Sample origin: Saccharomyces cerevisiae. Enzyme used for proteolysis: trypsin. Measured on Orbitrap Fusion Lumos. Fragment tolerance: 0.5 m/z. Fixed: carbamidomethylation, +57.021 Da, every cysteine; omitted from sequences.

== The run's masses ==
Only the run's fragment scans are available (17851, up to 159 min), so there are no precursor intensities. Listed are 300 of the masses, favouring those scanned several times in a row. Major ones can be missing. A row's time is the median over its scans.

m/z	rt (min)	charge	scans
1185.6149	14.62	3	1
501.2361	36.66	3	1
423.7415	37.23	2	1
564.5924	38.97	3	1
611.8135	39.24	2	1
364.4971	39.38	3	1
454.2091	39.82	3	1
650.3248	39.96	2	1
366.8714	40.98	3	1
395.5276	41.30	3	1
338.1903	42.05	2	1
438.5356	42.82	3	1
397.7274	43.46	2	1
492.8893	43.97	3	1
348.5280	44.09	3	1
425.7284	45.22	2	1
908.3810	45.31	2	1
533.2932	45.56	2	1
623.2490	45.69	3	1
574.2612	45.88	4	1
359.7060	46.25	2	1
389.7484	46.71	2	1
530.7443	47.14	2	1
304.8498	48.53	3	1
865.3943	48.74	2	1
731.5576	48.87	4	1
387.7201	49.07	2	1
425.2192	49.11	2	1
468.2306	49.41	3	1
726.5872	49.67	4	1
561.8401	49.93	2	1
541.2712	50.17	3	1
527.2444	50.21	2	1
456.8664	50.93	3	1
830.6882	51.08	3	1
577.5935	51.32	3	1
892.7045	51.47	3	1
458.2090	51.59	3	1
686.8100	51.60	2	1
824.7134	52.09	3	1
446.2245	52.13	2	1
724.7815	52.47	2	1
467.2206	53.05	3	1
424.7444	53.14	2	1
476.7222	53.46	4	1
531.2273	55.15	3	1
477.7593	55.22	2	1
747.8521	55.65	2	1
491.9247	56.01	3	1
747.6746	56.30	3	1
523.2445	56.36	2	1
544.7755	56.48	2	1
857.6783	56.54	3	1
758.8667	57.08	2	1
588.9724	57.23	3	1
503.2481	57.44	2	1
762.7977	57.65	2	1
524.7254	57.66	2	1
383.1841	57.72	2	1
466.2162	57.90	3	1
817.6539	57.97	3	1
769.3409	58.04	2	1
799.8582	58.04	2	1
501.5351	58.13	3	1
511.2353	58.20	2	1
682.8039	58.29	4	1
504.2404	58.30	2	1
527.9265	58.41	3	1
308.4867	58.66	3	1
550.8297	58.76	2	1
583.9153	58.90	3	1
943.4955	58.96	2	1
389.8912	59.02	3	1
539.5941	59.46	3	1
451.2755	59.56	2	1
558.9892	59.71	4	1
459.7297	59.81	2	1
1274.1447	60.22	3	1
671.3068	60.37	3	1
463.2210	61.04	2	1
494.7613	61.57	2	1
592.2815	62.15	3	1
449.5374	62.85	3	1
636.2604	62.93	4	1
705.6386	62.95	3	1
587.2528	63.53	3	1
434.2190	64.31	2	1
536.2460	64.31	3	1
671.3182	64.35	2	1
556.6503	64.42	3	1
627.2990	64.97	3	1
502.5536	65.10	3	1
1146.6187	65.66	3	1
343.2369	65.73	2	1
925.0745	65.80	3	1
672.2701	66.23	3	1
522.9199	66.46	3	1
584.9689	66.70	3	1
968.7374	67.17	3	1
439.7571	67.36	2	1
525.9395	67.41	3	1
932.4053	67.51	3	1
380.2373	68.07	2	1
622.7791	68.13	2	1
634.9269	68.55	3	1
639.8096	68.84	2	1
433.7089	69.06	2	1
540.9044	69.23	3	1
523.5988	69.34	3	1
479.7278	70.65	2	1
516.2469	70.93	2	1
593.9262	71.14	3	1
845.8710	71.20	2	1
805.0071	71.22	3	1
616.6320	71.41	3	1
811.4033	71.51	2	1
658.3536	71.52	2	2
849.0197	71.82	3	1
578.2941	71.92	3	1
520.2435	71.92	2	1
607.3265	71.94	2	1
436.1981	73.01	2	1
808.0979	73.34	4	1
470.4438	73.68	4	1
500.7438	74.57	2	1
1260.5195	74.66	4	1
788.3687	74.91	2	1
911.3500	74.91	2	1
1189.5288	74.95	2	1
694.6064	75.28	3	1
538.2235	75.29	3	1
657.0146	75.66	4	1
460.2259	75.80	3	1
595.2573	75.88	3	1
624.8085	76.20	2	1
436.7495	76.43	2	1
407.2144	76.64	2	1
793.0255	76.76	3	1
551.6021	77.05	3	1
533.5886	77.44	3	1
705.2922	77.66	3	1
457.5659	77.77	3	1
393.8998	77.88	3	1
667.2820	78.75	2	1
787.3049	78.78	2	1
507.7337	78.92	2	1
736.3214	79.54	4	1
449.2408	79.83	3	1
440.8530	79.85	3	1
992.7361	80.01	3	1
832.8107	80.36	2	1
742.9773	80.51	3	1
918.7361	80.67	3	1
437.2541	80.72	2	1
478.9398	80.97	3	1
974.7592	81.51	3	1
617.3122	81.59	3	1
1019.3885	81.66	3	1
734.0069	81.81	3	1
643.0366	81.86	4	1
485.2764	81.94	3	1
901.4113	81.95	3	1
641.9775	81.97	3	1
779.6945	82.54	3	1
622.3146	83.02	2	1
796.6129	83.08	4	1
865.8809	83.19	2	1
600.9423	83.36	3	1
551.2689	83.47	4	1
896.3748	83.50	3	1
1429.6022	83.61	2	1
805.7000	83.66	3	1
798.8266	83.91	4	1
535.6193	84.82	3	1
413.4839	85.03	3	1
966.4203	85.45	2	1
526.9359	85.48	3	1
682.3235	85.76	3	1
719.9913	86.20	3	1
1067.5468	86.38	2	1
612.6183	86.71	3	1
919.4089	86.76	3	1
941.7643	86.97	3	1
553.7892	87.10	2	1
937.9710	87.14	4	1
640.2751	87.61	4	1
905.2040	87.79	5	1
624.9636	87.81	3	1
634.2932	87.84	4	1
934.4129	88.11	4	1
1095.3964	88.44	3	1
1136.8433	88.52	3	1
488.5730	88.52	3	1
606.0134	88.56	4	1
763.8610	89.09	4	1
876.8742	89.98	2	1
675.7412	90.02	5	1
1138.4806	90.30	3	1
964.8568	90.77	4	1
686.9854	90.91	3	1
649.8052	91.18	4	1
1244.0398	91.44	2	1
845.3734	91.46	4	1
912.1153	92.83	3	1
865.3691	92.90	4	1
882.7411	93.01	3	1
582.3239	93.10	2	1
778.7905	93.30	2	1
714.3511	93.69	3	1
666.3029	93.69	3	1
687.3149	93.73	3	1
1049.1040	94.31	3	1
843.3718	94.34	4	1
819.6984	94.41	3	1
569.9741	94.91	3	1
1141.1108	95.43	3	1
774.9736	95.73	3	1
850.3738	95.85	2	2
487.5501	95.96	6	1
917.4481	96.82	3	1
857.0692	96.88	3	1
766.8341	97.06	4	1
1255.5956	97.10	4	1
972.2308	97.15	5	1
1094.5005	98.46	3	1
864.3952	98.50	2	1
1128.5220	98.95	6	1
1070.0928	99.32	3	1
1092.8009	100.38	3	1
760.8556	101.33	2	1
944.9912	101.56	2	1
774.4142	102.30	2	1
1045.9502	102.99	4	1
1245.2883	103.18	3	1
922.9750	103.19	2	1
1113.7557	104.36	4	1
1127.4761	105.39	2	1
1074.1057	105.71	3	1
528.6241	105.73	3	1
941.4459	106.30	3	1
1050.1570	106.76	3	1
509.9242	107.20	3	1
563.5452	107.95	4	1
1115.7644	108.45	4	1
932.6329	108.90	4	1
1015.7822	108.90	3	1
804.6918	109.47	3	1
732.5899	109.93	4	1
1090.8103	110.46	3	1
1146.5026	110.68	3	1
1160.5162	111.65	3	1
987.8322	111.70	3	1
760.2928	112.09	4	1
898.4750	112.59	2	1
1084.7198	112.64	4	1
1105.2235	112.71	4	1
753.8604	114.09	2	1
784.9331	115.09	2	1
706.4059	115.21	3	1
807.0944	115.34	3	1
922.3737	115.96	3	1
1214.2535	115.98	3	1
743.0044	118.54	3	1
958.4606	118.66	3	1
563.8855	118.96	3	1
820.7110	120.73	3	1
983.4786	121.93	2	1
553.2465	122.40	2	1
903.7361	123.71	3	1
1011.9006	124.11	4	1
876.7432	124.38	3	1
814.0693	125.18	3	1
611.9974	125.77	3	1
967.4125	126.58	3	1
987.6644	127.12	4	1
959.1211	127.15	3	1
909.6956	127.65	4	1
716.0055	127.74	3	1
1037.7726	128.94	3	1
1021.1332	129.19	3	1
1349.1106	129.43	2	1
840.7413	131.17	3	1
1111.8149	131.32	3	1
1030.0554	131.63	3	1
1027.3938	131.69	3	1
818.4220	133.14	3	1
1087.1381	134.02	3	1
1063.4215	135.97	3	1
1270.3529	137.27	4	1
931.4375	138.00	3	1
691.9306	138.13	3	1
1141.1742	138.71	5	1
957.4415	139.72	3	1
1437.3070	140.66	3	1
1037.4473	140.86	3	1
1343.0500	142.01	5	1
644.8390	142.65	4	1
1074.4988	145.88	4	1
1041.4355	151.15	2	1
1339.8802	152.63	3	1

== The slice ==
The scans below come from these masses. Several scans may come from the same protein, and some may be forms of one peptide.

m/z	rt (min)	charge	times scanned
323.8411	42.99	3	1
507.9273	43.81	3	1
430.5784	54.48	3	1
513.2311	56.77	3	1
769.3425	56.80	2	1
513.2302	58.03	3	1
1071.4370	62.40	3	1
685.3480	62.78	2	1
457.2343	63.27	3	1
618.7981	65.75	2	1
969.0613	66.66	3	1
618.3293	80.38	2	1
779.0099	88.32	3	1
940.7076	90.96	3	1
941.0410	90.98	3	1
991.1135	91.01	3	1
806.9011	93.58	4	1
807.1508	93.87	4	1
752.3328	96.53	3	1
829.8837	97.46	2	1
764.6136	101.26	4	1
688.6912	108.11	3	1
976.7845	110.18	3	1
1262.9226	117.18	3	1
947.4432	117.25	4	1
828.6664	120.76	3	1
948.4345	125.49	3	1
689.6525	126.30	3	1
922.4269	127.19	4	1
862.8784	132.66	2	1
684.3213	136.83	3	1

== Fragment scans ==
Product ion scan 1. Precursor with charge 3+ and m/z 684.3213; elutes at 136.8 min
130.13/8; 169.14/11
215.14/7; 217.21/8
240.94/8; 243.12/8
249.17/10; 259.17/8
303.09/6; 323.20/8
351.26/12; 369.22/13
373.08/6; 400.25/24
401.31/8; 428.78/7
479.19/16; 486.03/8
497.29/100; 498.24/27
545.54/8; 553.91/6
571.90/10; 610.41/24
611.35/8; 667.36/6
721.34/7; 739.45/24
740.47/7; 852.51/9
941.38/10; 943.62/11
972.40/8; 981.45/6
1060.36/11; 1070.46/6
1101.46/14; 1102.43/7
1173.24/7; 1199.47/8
Matched peaks:
  497.29 y5
  739.45 y7
  400.25 y4
  610.41 y6
  1101.46 b10-H3PO4
  941.38 b8
  249.17 y5++
  852.51 y8
  217.21 a2
  611.35 y6 13C
  130.13 y1-NH3
  972.40 b9-H3PO4
  1199.47 b10
  1102.43 b10-H3PO4 13C
  740.47 y7 13C
  981.45 y9
  303.09 y3
  1070.46 b9
Interpretation: LMGVDS(ph)EEEEIELPPGVK
How sure: secure, 99%

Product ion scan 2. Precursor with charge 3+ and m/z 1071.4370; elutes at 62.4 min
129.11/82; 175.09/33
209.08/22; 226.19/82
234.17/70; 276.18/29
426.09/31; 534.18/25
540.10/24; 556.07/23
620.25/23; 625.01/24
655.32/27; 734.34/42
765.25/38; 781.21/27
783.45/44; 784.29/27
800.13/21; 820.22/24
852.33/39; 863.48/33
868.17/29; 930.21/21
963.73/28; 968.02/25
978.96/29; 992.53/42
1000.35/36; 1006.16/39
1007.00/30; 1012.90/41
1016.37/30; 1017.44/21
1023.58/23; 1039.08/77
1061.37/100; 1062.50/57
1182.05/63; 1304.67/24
Matched peaks:
  226.19 b2
  1039.08 precursor-H3PO4+++
  783.45 b8
  734.34 y6
  992.53 y8
  852.33 y14++
  863.48 y7
  175.09 y1
  868.17 y15-H3PO4++
  276.18 y2
  963.73 b18++
  784.29 b8 13C
  655.32 b7
  534.18 y4
  1304.67 y11-H3PO4
  556.07 b11-H3PO4++
  209.08 b2-NH3
Interpretation: KPSIGGDKS(ph)EEDGEGEDDKS(ph)EETVEETR
How sure: probable, 95%
Next best: KPS(ph)IGGDKSEEDGEGEDDKS(ph)EETVEETR (outside chance, 5%)
The site of the modification is ambiguous.

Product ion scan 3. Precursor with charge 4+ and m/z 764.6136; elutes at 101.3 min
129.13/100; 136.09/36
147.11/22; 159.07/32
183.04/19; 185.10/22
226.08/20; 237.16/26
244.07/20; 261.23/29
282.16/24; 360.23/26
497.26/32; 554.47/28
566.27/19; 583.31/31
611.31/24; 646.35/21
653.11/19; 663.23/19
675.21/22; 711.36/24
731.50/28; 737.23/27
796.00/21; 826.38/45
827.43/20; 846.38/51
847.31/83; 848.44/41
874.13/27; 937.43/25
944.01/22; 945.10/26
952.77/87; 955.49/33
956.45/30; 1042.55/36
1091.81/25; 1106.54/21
Matched peaks:
  129.13 y1-H2O
  952.77 b17-H3PO4++
  826.38 y7
  136.09 imm. Y
  955.49 y8
  497.26 y4
  261.23 y2
  731.50 b13++
  874.13 y15-H3PO4++
  360.23 y3
  937.43 y8-H2O
  1091.81 y19-H3PO4++
  711.36 y6
  944.01 b16++
  147.11 y1
  646.35 b6-NH3
  796.00 b14++
  1106.54 b19-H2O++
  244.07 y2-NH3
  827.43 y7 13C
  663.23 b6
Interpretation: KVFSSNLSYANHLEES(ph)DVEDTLHVNK
How sure: probable, 95%

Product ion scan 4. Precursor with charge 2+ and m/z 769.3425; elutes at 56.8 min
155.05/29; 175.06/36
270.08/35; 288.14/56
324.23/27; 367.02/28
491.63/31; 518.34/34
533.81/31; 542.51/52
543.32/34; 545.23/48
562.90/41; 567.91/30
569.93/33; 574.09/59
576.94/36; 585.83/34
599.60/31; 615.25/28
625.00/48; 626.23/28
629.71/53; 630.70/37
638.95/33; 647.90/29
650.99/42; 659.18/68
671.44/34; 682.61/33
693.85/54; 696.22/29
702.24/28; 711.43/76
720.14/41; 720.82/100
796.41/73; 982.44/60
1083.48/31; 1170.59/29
Matched peaks:
  720.82 precursor-H3PO4++
  796.41 y6
  659.18 y5
  982.44 y8
  288.14 y2
  629.71 y11++
  542.51 y9++
  545.23 y4
  175.06 y1
  270.08 b3-H3PO4
  585.83 y10++
  491.63 y8++
  1083.48 y9
  1170.59 y10
Interpretation: S(ph)LSSTGEHNQELR
How sure: probable, 90%
Next best: SLS(ph)STGEHNQELR (outside chance, 10%)
The site of the modification is ambiguous.

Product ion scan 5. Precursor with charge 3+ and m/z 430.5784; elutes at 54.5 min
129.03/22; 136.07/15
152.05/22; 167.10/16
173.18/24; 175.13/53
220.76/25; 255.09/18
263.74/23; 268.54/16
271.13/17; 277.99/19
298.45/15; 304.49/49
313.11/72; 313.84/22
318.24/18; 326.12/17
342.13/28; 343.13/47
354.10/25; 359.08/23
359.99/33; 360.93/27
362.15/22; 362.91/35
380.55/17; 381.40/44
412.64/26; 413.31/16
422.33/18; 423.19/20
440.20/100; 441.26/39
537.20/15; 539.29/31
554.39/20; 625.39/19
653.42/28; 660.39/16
Matched peaks:
  440.20 y4
  175.13 y1
  343.13 y3
  441.26 y4 13C
  539.29 y5
  653.42 b6-H3PO4
  220.76 y4++
  129.03 a1
  423.19 y4-NH3
  326.12 y3-NH3
Interpretation: RKSS(ph)LVVPPAR
How sure: uncertain, 55%
Next best: RKS(ph)SLVVPPAR (uncertain, 45%)
The site of the modification is ambiguous.

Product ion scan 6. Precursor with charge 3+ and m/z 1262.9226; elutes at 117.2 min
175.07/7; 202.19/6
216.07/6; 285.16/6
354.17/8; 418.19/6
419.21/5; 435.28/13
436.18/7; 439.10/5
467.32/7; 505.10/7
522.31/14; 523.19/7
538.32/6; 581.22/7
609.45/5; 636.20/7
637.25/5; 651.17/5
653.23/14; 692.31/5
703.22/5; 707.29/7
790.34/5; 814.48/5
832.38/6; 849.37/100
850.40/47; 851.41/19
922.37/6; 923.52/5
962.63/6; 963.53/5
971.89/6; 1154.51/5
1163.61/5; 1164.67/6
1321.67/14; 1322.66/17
Matched peaks:
  849.37 y7
  850.40 y7 13C
  653.23 y5
  522.31 y4
  1321.67 y12
  435.28 y3
  354.17 b3-H3PO4 or b6++
  707.29 b6
  467.32 b4-H3PO4
  175.07 y1
  581.22 b11-H3PO4++
  418.19 y3-NH3
  832.38 y7-NH3
  285.16 b2
  538.32 b5-H3PO4
  922.37 b8
  609.45 b6-H3PO4
  1163.61 y10
  1154.51 b10-H2O
  790.34 b7-H2O
Interpretation: RQS(ph)LAATNYSSNFSSLNSNTNQGTNSIPVMSPYR
How sure: probable, 85%

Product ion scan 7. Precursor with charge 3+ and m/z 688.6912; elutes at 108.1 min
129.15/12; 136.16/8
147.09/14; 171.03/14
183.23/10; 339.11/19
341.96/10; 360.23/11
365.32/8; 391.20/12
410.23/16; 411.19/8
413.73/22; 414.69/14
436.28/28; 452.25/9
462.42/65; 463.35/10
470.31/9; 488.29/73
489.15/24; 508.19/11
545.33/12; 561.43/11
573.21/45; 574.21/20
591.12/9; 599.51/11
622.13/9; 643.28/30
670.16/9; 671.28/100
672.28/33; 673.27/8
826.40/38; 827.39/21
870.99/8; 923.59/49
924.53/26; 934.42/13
Matched peaks:
  671.28 b5
  488.29 y4
  462.42 y8++
  923.59 y8
  573.21 b5-H3PO4
  826.40 y7
  672.28 b5 13C
  643.28 a5
  924.53 y8 13C
  489.15 y4 13C
  413.73 y7++
  827.39 y7 13C
  574.21 b5-H3PO4 13C
  339.11 b3-H3PO4
  410.23 b4-H3PO4
  147.09 y1
  934.42 b8-H2O
  391.20 y3
  129.15 a1
  508.19 b4
  470.31 y4-H2O
  365.32 y6++
Interpretation: RLS(ph)AYPPSTSPPLQPPFK as its M+1 isotope
How sure: favoured, 80%
Next best: RLSAYPPSTS(ph)PPLQPPFK as its M+1 isotope (outside chance, 10%)
The site of the modification is ambiguous.

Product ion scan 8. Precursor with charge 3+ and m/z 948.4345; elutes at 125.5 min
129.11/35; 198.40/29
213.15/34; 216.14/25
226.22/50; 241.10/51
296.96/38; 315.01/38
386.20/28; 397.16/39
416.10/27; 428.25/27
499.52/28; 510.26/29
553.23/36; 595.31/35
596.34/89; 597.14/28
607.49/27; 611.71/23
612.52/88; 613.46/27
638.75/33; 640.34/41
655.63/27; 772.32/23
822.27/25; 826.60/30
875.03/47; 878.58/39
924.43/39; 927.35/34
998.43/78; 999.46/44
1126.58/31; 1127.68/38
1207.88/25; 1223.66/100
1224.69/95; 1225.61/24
Matched peaks:
  1223.66 y10
  1224.69 y10 13C
  612.52 y10++
  998.43 y8
  241.10 b2-H3PO4
  875.03 y15++
  999.46 y8 13C
  640.34 y5
  553.23 y4
  927.35 y7
  1126.58 y9
  826.60 y14++ or y6
  499.52 b9-H3PO4++
  655.63 y17+++
  416.10 y3
Interpretation: (ac)-S(ph)ES(ph)SISSSKPSVELPQATWSHLQR
How sure: outside chance, 10%
Next best: (ac)-S(ph)ESSIS(ph)SSKPSVELPQATWSHLQR (outside chance, 10%); (ac)-SESS(ph)IS(ph)SSKPSVELPQATWSHLQR (outside chance, 10%); (ac)-S(ph)ESS(ph)ISSSKPSVELPQATWSHLQR (outside chance, 5%)
The site of the modification is ambiguous.

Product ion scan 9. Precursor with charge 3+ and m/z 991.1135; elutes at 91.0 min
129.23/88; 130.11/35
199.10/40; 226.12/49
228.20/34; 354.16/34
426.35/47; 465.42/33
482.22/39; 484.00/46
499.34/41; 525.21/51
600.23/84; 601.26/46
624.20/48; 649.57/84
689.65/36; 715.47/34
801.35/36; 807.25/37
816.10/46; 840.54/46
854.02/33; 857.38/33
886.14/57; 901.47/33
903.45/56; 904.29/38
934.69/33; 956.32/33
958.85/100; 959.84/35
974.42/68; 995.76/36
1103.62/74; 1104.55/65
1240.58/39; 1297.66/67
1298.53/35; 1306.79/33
Matched peaks:
  958.85 precursor-H3PO4+++
  600.23 y5
  1103.62 y10
  974.42 y9
  1297.66 y12
  1104.55 y10 13C
  886.14 b17-H3PO4++
  903.45 y8
  499.34 y4
  1240.58 y11
  904.29 y8 13C
  801.35 b8
  1298.53 y12 13C
  715.47 y6
  228.20 b2
  934.69 b17++
  857.38 b24+++ or b16-H2O++
Interpretation: KVNSGEADTVYDS(ph)N(deam)IGHEASTDTPNLR
How sure: favoured, 75%
Next best: KVN(deam)SGEADTVYDS(ph)NIGHEASTDTPNLR (outside chance, 5%)

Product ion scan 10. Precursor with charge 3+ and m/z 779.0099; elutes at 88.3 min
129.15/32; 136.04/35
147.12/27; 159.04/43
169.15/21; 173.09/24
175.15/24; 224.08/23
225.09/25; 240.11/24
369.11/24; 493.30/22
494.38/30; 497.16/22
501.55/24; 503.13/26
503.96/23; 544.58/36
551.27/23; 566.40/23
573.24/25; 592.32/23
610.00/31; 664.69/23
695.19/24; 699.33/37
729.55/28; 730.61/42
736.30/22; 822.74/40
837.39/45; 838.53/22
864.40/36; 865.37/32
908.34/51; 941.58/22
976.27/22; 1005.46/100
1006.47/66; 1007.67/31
Matched peaks:
  1005.46 y10
  1006.47 y10 13C
  908.34 y9
  837.39 y8
  822.74 y16++
  864.40 b9-H3PO4
  136.04 imm. Y
  494.38 y4
  225.09 b2
  573.24 b5-H2O
  175.15 y1
  369.11 b8-H3PO4++
  551.27 y5
  592.32 b6-H3PO4
  736.30 b8-H3PO4
  493.30 b5-H3PO4
  838.53 y8 13C
Interpretation: SHANT(ph)VGSQSS(ph)IPAATNGVGYR as its M+1 isotope
How sure: outside chance, 25%
Next best: SHANT(ph)VGSQS(ph)SIPAATNGVGYR as its M+1 isotope (outside chance, 20%); SHANTVGS(ph)QSS(ph)IPAATNGVGYR as its M+1 isotope (outside chance, 20%); SHANTVGS(ph)QS(ph)SIPAATNGVGYR as its M+1 isotope (outside chance, 15%)
The site of the modification is ambiguous.

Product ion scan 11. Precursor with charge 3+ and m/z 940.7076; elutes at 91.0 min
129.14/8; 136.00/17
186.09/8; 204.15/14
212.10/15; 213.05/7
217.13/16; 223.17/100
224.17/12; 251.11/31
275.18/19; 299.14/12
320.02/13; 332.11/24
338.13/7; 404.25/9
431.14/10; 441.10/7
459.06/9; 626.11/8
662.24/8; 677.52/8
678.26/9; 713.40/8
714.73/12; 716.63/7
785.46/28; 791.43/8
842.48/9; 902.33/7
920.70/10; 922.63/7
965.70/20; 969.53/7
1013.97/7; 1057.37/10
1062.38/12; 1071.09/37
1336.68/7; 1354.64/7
Matched peaks:
  223.17 a2
  1071.09 y20-H3PO4++ or b19-H2O++
  251.11 b2
  785.46 y15-H3PO4++ or y21+++
  965.70 y18-H3PO4++
  275.18 y3
  136.00 imm. Y
  204.15 y2
  1062.38 y19-H2O++
  1057.37 y9
  678.26 y12-H3PO4++
  404.25 y4
  129.14 y1-H2O
  713.40 y13-H3PO4++
  662.24 y6
  186.09 y2-H2O
  791.43 y7
  1354.64 y12-H3PO4
  338.13 b3
Interpretation: SYSEDPNSCLGSALS(ph)DHEEEEEAGK
How sure: probable, 85%
Next best: SYSEDPNSCLGS(ph)ALSDHEEEEEAGK (outside chance, 15%)
The site of the modification is ambiguous.

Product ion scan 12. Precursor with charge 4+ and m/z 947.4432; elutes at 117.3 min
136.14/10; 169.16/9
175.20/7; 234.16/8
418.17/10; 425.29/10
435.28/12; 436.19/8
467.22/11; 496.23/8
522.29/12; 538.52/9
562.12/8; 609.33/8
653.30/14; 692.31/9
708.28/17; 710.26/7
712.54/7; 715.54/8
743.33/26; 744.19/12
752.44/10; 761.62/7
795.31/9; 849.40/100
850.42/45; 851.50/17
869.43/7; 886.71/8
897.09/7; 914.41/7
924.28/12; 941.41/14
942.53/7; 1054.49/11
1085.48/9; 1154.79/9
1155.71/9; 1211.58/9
The same neutral mass as scan 6, at another charge and at about the same time. Shared peaks include that scan's y1, y3, y4, y5 and y7.
Matched peaks:
  849.40 y7
  850.42 y7 13C
  653.30 y5
  435.28 y3
  522.29 y4
  467.22 b4-H3PO4
  752.44 y6
  418.17 y3-NH3
  136.14 imm. Y
  425.29 y7++
  1085.48 b9
  234.16 b4-H3PO4++
  609.33 b6-H3PO4
  175.20 y1
Interpretation: RQS(ph)LAATNYSSNFSSLNSNTNQGTNSIPVMSPYR
How sure: uncertain, 60%

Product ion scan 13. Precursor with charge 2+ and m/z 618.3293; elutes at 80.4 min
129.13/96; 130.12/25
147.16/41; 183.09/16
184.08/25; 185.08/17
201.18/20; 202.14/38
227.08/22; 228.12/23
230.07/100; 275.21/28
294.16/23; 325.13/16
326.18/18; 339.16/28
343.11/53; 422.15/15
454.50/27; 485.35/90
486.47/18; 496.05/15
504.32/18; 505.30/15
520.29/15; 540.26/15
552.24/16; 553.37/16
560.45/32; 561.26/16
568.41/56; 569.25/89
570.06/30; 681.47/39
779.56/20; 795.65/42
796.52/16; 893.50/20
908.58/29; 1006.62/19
Matched peaks:
  230.07 b2
  129.13 y1-H2O
  485.35 y4
  569.25 precursor-H3PO4++
  568.41 y5-H3PO4
  343.11 b3
  795.65 y7-H3PO4
  147.16 y1
  681.47 y6-H3PO4
  202.14 a2
  908.58 y8-H3PO4
  275.21 y2
  779.56 y6
  893.50 y7
  1006.62 y8
  486.47 y4 13C
  326.18 b3-NH3
  552.24 b5-H2O
  325.13 b3-H2O
  796.52 y7-H3PO4 13C
Interpretation: NDLNLT(ph)PLKK
How sure: secure, 99%

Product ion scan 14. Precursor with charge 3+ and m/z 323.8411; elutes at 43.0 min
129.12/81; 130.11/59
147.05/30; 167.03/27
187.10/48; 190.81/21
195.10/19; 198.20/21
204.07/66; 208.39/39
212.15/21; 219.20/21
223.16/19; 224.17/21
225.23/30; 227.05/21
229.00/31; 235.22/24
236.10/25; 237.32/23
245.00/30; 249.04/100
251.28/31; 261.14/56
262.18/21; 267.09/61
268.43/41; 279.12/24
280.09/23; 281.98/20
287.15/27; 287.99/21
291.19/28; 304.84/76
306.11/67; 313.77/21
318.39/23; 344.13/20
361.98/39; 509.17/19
Matched peaks:
  249.04 b2-H2O
  304.84 b5++
  204.07 y2
  267.09 b2
  261.14 y3
  147.05 y1
  509.17 b4
Interpretation: EHLEVTGGK
How sure: secure, 99%

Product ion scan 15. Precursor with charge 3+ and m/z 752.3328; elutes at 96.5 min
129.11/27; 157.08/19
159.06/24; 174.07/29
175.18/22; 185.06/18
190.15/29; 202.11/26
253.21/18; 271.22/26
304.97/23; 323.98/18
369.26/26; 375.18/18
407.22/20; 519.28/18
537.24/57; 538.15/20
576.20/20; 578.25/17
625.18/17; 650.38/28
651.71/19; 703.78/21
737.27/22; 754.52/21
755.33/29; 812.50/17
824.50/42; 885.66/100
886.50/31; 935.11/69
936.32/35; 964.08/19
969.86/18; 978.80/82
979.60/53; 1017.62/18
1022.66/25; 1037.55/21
Matched peaks:
  885.66 y15-H3PO4++
  978.80 y17-H3PO4++
  537.24 y4
  824.50 y7
  174.07 a2
  650.38 y5 or b6
  202.11 b2
  369.26 y6++
  271.22 b3-H2O
  737.27 y6
  754.52 b14-H3PO4++ or y13-H3PO4++
  538.15 y4 13C
  157.08 y1-H2O
  185.06 b2-NH3
Interpretation: NSSVFDREVS(ph)DDSSLYAQR
How sure: probable, 90%

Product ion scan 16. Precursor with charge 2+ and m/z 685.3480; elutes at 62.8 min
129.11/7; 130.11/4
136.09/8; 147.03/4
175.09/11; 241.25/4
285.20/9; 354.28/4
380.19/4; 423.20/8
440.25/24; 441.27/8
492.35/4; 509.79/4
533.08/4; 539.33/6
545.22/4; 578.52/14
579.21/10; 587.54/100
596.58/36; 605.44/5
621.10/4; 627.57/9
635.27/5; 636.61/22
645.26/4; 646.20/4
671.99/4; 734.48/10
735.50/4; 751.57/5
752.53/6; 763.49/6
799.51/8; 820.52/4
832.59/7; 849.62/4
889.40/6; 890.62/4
Matched peaks:
  440.25 y4
  636.61 precursor-H3PO4++
  175.09 y1
  734.48 y7-NH3
  285.20 b2
  441.27 y4 13C
  423.20 y4-NH3
  129.11 a1
  832.59 b7-H3PO4
  539.33 y5
  751.57 y7
  735.50 y7-NH3 13C
  820.52 y8-H3PO4
  354.28 b3-H3PO4
Interpretation: RKS(ph)S(ph)LVVPPAR
How sure: secure, 99%

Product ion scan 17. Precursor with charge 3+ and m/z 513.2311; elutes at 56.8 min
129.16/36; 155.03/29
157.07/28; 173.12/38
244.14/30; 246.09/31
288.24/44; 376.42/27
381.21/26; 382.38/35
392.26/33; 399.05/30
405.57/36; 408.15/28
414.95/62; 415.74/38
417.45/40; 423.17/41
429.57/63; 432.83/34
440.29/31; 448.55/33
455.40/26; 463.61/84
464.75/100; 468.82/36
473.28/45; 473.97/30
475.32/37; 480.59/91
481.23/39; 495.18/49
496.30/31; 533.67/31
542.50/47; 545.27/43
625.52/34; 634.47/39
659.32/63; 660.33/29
Matched peaks:
  480.59 precursor-H3PO4+++
  463.61 y7++
  659.32 y5
  542.50 y9++
  288.24 y2
  545.27 y4
  417.45 y3
  440.29 b8++
  399.05 y6++
  660.33 y5 13C
  157.07 y1-H2O
Interpretation: S(ph)LSSTGEHNQELR
How sure: uncertain, 50%
Next best: SLS(ph)STGEHNQELR (outside chance, 25%); SLSS(ph)TGEHNQELR (outside chance, 20%); SLSST(ph)GEHNQELR (outside chance, 5%)
The site of the modification is ambiguous.

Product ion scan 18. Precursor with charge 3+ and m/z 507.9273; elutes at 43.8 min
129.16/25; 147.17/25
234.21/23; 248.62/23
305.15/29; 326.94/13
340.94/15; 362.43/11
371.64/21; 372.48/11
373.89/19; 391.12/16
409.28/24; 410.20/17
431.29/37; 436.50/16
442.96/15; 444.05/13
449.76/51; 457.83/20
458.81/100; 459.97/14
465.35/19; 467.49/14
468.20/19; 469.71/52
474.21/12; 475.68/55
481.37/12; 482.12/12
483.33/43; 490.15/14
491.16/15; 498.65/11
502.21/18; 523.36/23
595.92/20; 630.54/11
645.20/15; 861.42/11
Matched peaks:
  475.68 precursor-H3PO4+++
  483.33 b9-H3PO4++
  431.29 b7-H2O++
  305.15 b5-H3PO4++
  147.17 y1
  129.16 a1 or y1-H2O
  409.28 b3-H2O
  234.21 y2
  523.36 b9-H2O++
  248.62 b4-H3PO4++
  595.92 b11-H3PO4++
  502.21 precursor-H2O+++
  340.94 b6-H3PO4++
  645.20 b11++
  861.42 b7-H2O
  362.43 y3
Interpretation: RRNS(ph)IATPSPQSK
How sure: secure, 98%

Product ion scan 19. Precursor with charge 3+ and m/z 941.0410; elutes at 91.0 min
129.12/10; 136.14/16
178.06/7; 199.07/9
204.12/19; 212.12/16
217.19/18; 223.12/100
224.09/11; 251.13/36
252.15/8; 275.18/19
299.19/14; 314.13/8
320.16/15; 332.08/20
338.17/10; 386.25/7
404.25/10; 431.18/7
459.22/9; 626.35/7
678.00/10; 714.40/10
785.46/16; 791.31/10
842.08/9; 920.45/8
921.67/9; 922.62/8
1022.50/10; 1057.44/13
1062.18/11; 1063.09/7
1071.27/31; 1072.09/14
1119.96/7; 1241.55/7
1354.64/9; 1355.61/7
Matched peaks:
  223.12 a2
  251.13 b2
  1071.27 y19++ or y20-H3PO4++
  204.12 y2
  275.18 y3
  785.46 y15-H3PO4++ or y21+++
  136.14 imm. Y
  320.16 b3-H2O
  1057.44 y9
  791.31 y7
  129.12 y1-H2O
  678.00 y12-H3PO4++
  404.25 y4
  338.17 b3
  1022.50 y19-H3PO4++ or b9-H2O
  842.08 y16-H3PO4++
  1354.64 y12-H3PO4
  920.45 y8
  1119.96 y20++
  1355.61 y12-H3PO4 13C
  1241.55 y11-H3PO4
  386.25 y4-H2O
Interpretation: SYSEDPNSCLGSALS(ph)DHEEEEEAGK as its M+1 isotope
How sure: favoured, 75%
Next best: SYSEDPNSCLGS(ph)ALSDHEEEEEAGK as its M+1 isotope (outside chance, 20%)
The site of the modification is ambiguous.

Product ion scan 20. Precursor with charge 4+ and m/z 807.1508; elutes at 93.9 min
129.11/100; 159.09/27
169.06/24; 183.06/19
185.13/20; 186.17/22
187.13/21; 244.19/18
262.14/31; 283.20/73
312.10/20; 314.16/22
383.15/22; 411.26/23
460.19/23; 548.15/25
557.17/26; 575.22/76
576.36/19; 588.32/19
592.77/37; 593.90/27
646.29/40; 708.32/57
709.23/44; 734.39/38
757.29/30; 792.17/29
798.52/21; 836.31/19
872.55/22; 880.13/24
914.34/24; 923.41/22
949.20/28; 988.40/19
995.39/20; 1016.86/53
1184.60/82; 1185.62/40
Matched peaks:
  129.11 y1-H2O
  1184.60 y11
  575.22 y5
  1016.86 y19++
  1185.62 y11 13C
  646.29 y6
  592.77 y11++
  262.14 y2
  757.29 y7-NH3 or b15-H3PO4++
  557.17 y5-H2O
  548.15 b11-H3PO4++
  880.13 b16++
  460.19 y4-H2O
  923.41 b8
  383.15 b3
  798.52 y15-H2O++
  576.36 y5 13C
  988.40 y9
  244.19 y2-H2O
Interpretation: KSS(ph)PISNEAAKPSFSFPGKPVDVQAPTDDK as its M+1 isotope
How sure: favoured, 65%
Next best: KS(ph)SPISNEAAKPSFSFPGKPVDVQAPTDDK as its M+1 isotope (outside chance, 10%); KSSPIS(ph)NEAAKPSFSFPGKPVDVQAPTDDK as its M+1 isotope (outside chance, 10%)
The site of the modification is ambiguous.

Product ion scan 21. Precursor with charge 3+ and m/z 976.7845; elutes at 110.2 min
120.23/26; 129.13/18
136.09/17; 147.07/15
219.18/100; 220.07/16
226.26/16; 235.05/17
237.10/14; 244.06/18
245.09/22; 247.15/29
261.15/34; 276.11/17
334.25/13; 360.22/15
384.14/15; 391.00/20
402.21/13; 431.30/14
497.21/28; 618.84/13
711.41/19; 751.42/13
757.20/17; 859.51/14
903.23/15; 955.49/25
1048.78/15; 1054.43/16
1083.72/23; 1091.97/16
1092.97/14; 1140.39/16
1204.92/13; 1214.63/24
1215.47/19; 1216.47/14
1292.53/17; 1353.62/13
Matched peaks:
  219.18 a2
  261.15 y2
  247.15 b2
  497.21 y4
  955.49 y8
  711.41 y6
  244.06 y2-NH3
  129.13 y1-H2O
  136.09 imm. Y
  1140.39 y19++
  1054.43 y9
  147.07 y1
  360.22 y3
  334.25 b3
Interpretation: VFSSNLSYANHLEES(ph)DVEDTLHVNK as its M+1 isotope
How sure: uncertain, 45%
Next best: VFSSNLS(ph)YANHLEESDVEDTLHVNK as its M+1 isotope (outside chance, 30%); VFSSNLSY(ph)ANHLEESDVEDTLHVNK as its M+1 isotope (outside chance, 10%); VFSS(ph)NLSYANHLEESDVEDTLHVNK as its M+1 isotope (outside chance, 5%)
The site of the modification is ambiguous.

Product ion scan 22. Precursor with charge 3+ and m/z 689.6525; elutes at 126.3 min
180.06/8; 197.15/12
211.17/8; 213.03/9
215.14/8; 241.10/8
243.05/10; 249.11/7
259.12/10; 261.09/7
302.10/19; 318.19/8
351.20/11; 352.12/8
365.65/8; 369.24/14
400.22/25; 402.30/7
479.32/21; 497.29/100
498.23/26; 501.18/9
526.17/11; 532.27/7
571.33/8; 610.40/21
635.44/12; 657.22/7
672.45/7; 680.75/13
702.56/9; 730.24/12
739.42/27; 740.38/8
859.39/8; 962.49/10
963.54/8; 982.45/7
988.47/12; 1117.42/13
Relative to scan 1, the neutral mass is about 15.99 Da heavier. The peaks in common include that scan's y4, y5, y5++, y6 and y7.
Matched peaks:
  497.29 y5
  739.42 y7
  498.23 y5 13C
  400.22 y4
  610.40 y6
  479.32 y5-H2O or b8++
  680.75 b12-H3PO4++
  1117.42 b10-H3PO4
  988.47 b9-H3PO4
  730.24 b7-H3PO4
  243.05 b2-H2O
  740.38 y7 13C
  859.39 b8-H3PO4
  318.19 b3
  249.11 y5++
  657.22 precursor-H3PO4+++
  261.09 b2
  532.27 b5
Interpretation: LM(ox)GVDS(ph)EEEEIELPPGVK
How sure: secure, 99%

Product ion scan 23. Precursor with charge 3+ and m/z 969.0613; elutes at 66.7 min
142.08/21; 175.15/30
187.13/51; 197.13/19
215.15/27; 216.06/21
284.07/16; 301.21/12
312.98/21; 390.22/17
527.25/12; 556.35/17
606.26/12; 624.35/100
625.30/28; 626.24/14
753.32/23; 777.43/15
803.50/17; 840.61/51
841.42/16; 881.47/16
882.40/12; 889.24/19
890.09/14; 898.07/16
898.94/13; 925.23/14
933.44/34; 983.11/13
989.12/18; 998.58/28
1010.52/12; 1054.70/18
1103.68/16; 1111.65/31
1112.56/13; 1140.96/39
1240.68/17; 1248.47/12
Matched peaks:
  624.35 y5
  187.13 a2
  1140.96 b21-H3PO4++
  1111.65 y9
  175.15 y1
  625.30 y5 13C
  215.15 b2
  753.32 y6
  312.98 y5++
  197.13 b2-H2O
  390.22 y3
  1240.68 y10
  556.35 y9++
  881.47 y7
  898.07 b16++ or y23+++
  1103.68 y19-H3PO4++
  284.07 b3-H2O
  777.43 y13-H3PO4++
  1112.56 y9 13C
  1010.52 y8
  527.25 y4
Interpretation: ITSQGDLEADGS(ph)S(ph)DEETEQEPHSKR
How sure: favoured, 65%
Next best: ITS(ph)QGDLEADGSS(ph)DEETEQEPHSKR (outside chance, 15%); ITS(ph)QGDLEADGS(ph)SDEETEQEPHSKR (outside chance, 5%)
The site of the modification is ambiguous.

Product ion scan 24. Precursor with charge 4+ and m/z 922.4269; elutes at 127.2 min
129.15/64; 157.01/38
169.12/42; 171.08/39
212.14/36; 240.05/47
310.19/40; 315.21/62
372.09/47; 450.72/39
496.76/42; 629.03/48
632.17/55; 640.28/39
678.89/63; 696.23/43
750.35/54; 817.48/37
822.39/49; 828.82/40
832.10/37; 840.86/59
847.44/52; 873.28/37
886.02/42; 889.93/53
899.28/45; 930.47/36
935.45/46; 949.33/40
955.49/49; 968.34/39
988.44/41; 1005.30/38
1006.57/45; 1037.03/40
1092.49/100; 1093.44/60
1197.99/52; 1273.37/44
Matched peaks: no ion series assigned
Interpretation: unidentified

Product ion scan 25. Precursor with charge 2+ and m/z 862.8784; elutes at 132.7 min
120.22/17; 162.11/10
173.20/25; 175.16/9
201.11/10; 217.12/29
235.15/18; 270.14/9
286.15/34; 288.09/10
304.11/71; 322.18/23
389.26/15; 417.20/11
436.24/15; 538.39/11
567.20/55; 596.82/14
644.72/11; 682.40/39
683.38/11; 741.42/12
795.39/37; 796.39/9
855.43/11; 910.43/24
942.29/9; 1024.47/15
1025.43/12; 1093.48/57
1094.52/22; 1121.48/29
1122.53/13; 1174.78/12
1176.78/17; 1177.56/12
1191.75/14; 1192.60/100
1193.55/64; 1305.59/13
Matched peaks:
  1192.60 y10-H3PO4
  304.11 b3-H2O or y2-H2O
  1193.55 y10-H3PO4 13C
  1093.48 y9-H3PO4
  567.20 y4
  682.40 y5
  795.39 y6
  217.12 b2-H2O
  910.43 y7
  322.18 b3 or y2
  1094.52 y9-H3PO4 13C
  235.15 b2
  1024.47 y8
  436.24 y3
  1305.59 b12-H3PO4 or y11-H3PO4
  417.20 b4-H2O
  175.16 y1
  796.39 y6 13C
Interpretation: FSSIVS(ph)NDIDMNFR
How sure: secure, 98%

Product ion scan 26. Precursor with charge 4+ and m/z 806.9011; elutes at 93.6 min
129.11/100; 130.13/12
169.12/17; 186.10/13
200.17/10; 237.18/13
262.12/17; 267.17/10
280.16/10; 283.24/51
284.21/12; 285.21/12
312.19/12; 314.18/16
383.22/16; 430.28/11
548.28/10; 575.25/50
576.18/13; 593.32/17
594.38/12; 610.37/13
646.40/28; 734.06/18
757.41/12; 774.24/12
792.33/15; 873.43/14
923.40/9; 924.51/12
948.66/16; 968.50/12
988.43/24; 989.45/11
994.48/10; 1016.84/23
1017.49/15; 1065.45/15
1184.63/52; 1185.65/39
Matched peaks:
  129.11 y1-H2O
  1184.63 y11
  575.25 y5
  1185.65 y11 13C
  646.40 y6
  988.43 y9
  1016.84 y19++
  734.06 y14++
  593.32 b5
  262.12 y2
  383.22 b3
  1065.45 b10
  873.43 y8
  576.18 y5 13C
  774.24 y7
  924.51 y17++
  757.41 b15-H3PO4++ or y7-NH3
  989.45 y9 13C
  994.48 b9
  548.28 b11-H3PO4++
  923.40 b8
Interpretation: KSS(ph)PISNEAAKPSFSFPGKPVDVQAPTDDK
How sure: favoured, 80%
Next best: KS(ph)SPISNEAAKPSFSFPGKPVDVQAPTDDK (outside chance, 15%)
The site of the modification is ambiguous.

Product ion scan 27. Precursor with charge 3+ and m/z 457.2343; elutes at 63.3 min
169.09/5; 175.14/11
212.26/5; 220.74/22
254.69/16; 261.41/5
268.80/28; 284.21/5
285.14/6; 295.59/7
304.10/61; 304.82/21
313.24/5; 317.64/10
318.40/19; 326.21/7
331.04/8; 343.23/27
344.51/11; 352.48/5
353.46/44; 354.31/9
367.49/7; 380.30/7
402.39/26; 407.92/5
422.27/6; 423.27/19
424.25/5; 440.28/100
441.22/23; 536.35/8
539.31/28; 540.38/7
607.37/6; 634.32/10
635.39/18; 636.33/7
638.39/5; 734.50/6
The same neutral mass as scan 16, at another charge and at about the same time. Shared peaks include scan 16's b2, y1, y4 and y5.
Matched peaks:
  440.28 y4
  539.31 y5
  343.23 y3
  441.22 y4 13C
  220.74 y4++
  423.27 y4-NH3
  175.14 y1
  317.64 b5-H3PO4++
  634.32 b5-H3PO4
  540.38 y5 13C
  326.21 y3-NH3
  285.14 b2
  607.37 y10++
  734.50 y7-NH3
  422.27 y4-H2O
  638.39 y6
Interpretation: RKS(ph)S(ph)LVVPPAR
How sure: secure, 99%

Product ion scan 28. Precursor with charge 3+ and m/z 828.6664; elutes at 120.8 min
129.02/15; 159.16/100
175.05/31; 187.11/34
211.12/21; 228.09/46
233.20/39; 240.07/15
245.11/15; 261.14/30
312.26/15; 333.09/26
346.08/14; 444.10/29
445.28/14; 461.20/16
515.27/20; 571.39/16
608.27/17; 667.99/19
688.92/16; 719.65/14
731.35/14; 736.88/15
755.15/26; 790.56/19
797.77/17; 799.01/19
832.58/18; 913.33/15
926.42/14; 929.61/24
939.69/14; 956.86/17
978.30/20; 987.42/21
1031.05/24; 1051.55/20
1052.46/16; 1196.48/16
Matched peaks:
  233.20 a2
  261.14 b2
  444.10 y4-NH3
  333.09 y3
  987.42 y8-H2O
  832.58 b15-H3PO4++
  608.27 y5
  1196.48 y11-H3PO4
  461.20 y4
  129.02 y1-H2O
  731.35 b13-H2O++
Interpretation: LFVQDDDDELDSSS(ph)DDFQDAK
How sure: outside chance, 35%
Next best: LFVQDDDDELDSS(ph)SDDFQDAK (outside chance, 30%); LFVQDDDDELDS(ph)SSDDFQDAK (outside chance, 25%)
The site of the modification is ambiguous.

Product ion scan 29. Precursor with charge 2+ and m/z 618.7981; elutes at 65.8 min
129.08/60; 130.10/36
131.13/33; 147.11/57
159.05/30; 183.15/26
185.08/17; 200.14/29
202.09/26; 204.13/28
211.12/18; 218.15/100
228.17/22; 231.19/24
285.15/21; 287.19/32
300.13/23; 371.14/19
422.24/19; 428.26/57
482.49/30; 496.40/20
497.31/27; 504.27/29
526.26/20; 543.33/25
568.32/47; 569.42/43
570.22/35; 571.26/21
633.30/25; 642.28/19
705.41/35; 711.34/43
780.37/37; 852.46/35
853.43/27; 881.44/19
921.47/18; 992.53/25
Matched peaks:
  218.15 y2
  129.08 y1-H2O
  147.11 y1
  428.26 y4
  568.32 y6-H3PO4
  711.34 b7-H3PO4
  705.41 y7-H3PO4
  852.46 y8-H3PO4
  287.19 b3
  159.05 b2
  200.14 y2-H2O
  497.31 y5-H3PO4
  992.53 b10-H3PO4
  526.26 y10-H3PO4++
  642.28 b6
  921.47 b9-H3PO4
Interpretation: SAQFHAS(ph)PIAK
How sure: secure, 99%

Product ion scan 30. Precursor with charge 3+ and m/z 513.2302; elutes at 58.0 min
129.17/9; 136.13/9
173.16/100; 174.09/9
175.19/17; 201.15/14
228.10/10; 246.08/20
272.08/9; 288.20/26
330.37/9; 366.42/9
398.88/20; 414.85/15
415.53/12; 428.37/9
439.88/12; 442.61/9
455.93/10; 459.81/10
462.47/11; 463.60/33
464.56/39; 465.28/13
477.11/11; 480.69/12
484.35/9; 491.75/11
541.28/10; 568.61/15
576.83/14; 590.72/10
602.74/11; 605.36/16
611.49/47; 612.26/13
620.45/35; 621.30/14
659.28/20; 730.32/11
Same neutral mass as scan 4, in a different charge state. A modification may sit on another residue here, which would move the fragments between the two sites. The peaks in common include that scan's y1, y5 and y8++.
Matched peaks:
  173.16 a2
  620.45 y11-H3PO4++
  463.60 y7++
  288.20 y2 or b3
  659.28 y5
  398.88 y6++
  175.19 y1
  201.15 b2
  576.83 b11-H3PO4++ or y10-H3PO4++
  480.69 precursor-H3PO4+++
  491.75 y8++
  330.37 y5++
Interpretation: SLSS(ph)TGEHNQELR
How sure: favoured, 65%
Next best: SLSST(ph)GEHNQELR (outside chance, 20%); SLS(ph)STGEHNQELR (outside chance, 15%)
The site of the modification is ambiguous.

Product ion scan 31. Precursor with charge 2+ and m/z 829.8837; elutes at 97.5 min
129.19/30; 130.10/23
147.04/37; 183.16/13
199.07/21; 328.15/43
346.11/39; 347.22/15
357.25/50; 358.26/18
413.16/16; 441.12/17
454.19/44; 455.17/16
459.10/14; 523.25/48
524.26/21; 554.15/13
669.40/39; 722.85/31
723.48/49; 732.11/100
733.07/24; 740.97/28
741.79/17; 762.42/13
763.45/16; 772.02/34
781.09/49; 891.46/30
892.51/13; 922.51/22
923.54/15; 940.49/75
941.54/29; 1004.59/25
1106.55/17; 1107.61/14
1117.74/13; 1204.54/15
Matched peaks:
  940.49 b8-H3PO4
  357.25 y3
  781.09 precursor-H3PO4++
  523.25 y5-H3PO4
  328.15 b3-H2O
  346.11 b3
  147.04 y1
  129.19 y1-H2O
  941.54 b8-H3PO4 13C
  199.07 b2-H2O
  358.26 y3 13C
  441.12 b4-H2O
  1204.54 b10-H3PO4
  459.10 b4
  554.15 b5-H2O
Interpretation: ESEILERT(ph)PS(ph)PLK
How sure: secure, 99%

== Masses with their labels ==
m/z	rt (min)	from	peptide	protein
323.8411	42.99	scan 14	EHLEVTGGK	GLN4
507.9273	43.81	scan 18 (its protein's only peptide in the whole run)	RRNS(ph)IATPSPQSK	GIC2 (rests on one peptide)
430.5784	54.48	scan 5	RKSS(ph)LVVPPAR (site uncertain)	YAK1
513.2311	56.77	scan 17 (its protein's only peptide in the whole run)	S(ph)LSSTGEHNQELR (site uncertain)	NPR3 (rests on one peptide)
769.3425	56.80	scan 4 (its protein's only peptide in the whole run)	S(ph)LSSTGEHNQELR (site uncertain)	NPR3 (rests on one peptide)
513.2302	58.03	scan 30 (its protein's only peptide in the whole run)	SLSS(ph)TGEHNQELR (site uncertain)	NPR3 (rests on one peptide)
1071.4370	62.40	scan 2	KPSIGGDKS(ph)EEDGEGEDDKS(ph)EETVEETR (site uncertain)	IES1
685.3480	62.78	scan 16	RKS(ph)S(ph)LVVPPAR	YAK1
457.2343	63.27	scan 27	RKS(ph)S(ph)LVVPPAR	YAK1
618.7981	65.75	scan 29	SAQFHAS(ph)PIAK	RTC1
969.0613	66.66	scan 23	ITSQGDLEADGS(ph)S(ph)DEETEQEPHSKR (site uncertain)	VTC2
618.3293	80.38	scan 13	NDLNLT(ph)PLKK	IES1
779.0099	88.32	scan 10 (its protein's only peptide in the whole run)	SHANT(ph)VGSQSS(ph)IPAATNGVGYR as its M+1 isotope (only a guess)	NPR3, if the peptide is right (rests on one peptide)
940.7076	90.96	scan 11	SYSEDPNSCLGSALS(ph)DHEEEEEAGK (site uncertain)	JJJ2
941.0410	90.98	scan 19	SYSEDPNSCLGSALS(ph)DHEEEEEAGK as its M+1 isotope (site uncertain)	JJJ2
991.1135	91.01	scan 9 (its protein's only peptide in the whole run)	KVNSGEADTVYDS(ph)N(deam)IGHEASTDTPNLR (uncertain)	NPR3, if the peptide is right (rests on one peptide)
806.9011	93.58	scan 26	KSS(ph)PISNEAAKPSFSFPGKPVDVQAPTDDK (site uncertain)	NUP1
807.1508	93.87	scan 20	KSS(ph)PISNEAAKPSFSFPGKPVDVQAPTDDK as its M+1 isotope (site uncertain)	NUP1
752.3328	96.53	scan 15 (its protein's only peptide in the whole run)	NSSVFDREVS(ph)DDSSLYAQR	YJL206C (rests on one peptide)
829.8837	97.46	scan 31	ESEILERT(ph)PS(ph)PLK	VID27
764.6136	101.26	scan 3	KVFSSNLSYANHLEES(ph)DVEDTLHVNK	NUP1
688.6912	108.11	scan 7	RLS(ph)AYPPSTSPPLQPPFK as its M+1 isotope (site uncertain)	YAK1
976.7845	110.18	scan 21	VFSSNLSYANHLEES(ph)DVEDTLHVNK as its M+1 isotope (site uncertain)	NUP1
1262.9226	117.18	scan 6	RQS(ph)LAATNYSSNFSSLNSNTNQGTNSIPVMSPYR	YAK1
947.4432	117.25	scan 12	RQS(ph)LAATNYSSNFSSLNSNTNQGTNSIPVMSPYR (uncertain)	YAK1, if the peptide is right
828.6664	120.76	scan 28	LFVQDDDDELDSSS(ph)DDFQDAK (site uncertain)	VID27
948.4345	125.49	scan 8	(ac)-S(ph)ES(ph)SISSSKPSVELPQATWSHLQR (only a guess)	PET10, if the peptide is right
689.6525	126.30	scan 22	LM(ox)GVDS(ph)EEEEIELPPGVK	VTC2
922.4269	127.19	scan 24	no label	-
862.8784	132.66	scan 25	FSSIVS(ph)NDIDMNFR	VTC2
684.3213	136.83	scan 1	LMGVDS(ph)EEEEIELPPGVK	VTC2

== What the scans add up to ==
- Scans 1, 22, 23 and 25: 3 peptides of Vacuolar transporter chaperone complex subunit 2 (VTC2, P43585). These scans cover residues 191-204, 604-628 and 652-669 of its 828 residues.
- Scans 2 and 13: 2 peptides of Ino eighty subunit 1 (IES1, P43579). These scans cover residues 485-512 and 562-571 of its 692 residues.
- Scans 3, 20, 21 and 26: 3 peptides of Nucleoporin NUP1 (NUP1, P20676). These scans cover residues 39-64 and 601-630 of its 1076 residues.
- Scans 5, 6, 7, 16 and 27: 3 peptides of Dual specificity protein kinase YAK1 (YAK1, P14680). These scans cover residues 125-135 and 204-255 of its 807 residues. Scan 12 may belong here too.
- Scans 28 and 31: 2 peptides of Vacuolar import and degradation protein 27 (VID27, P40157). These scans cover residues 184-204 and 213-225 of its 782 residues.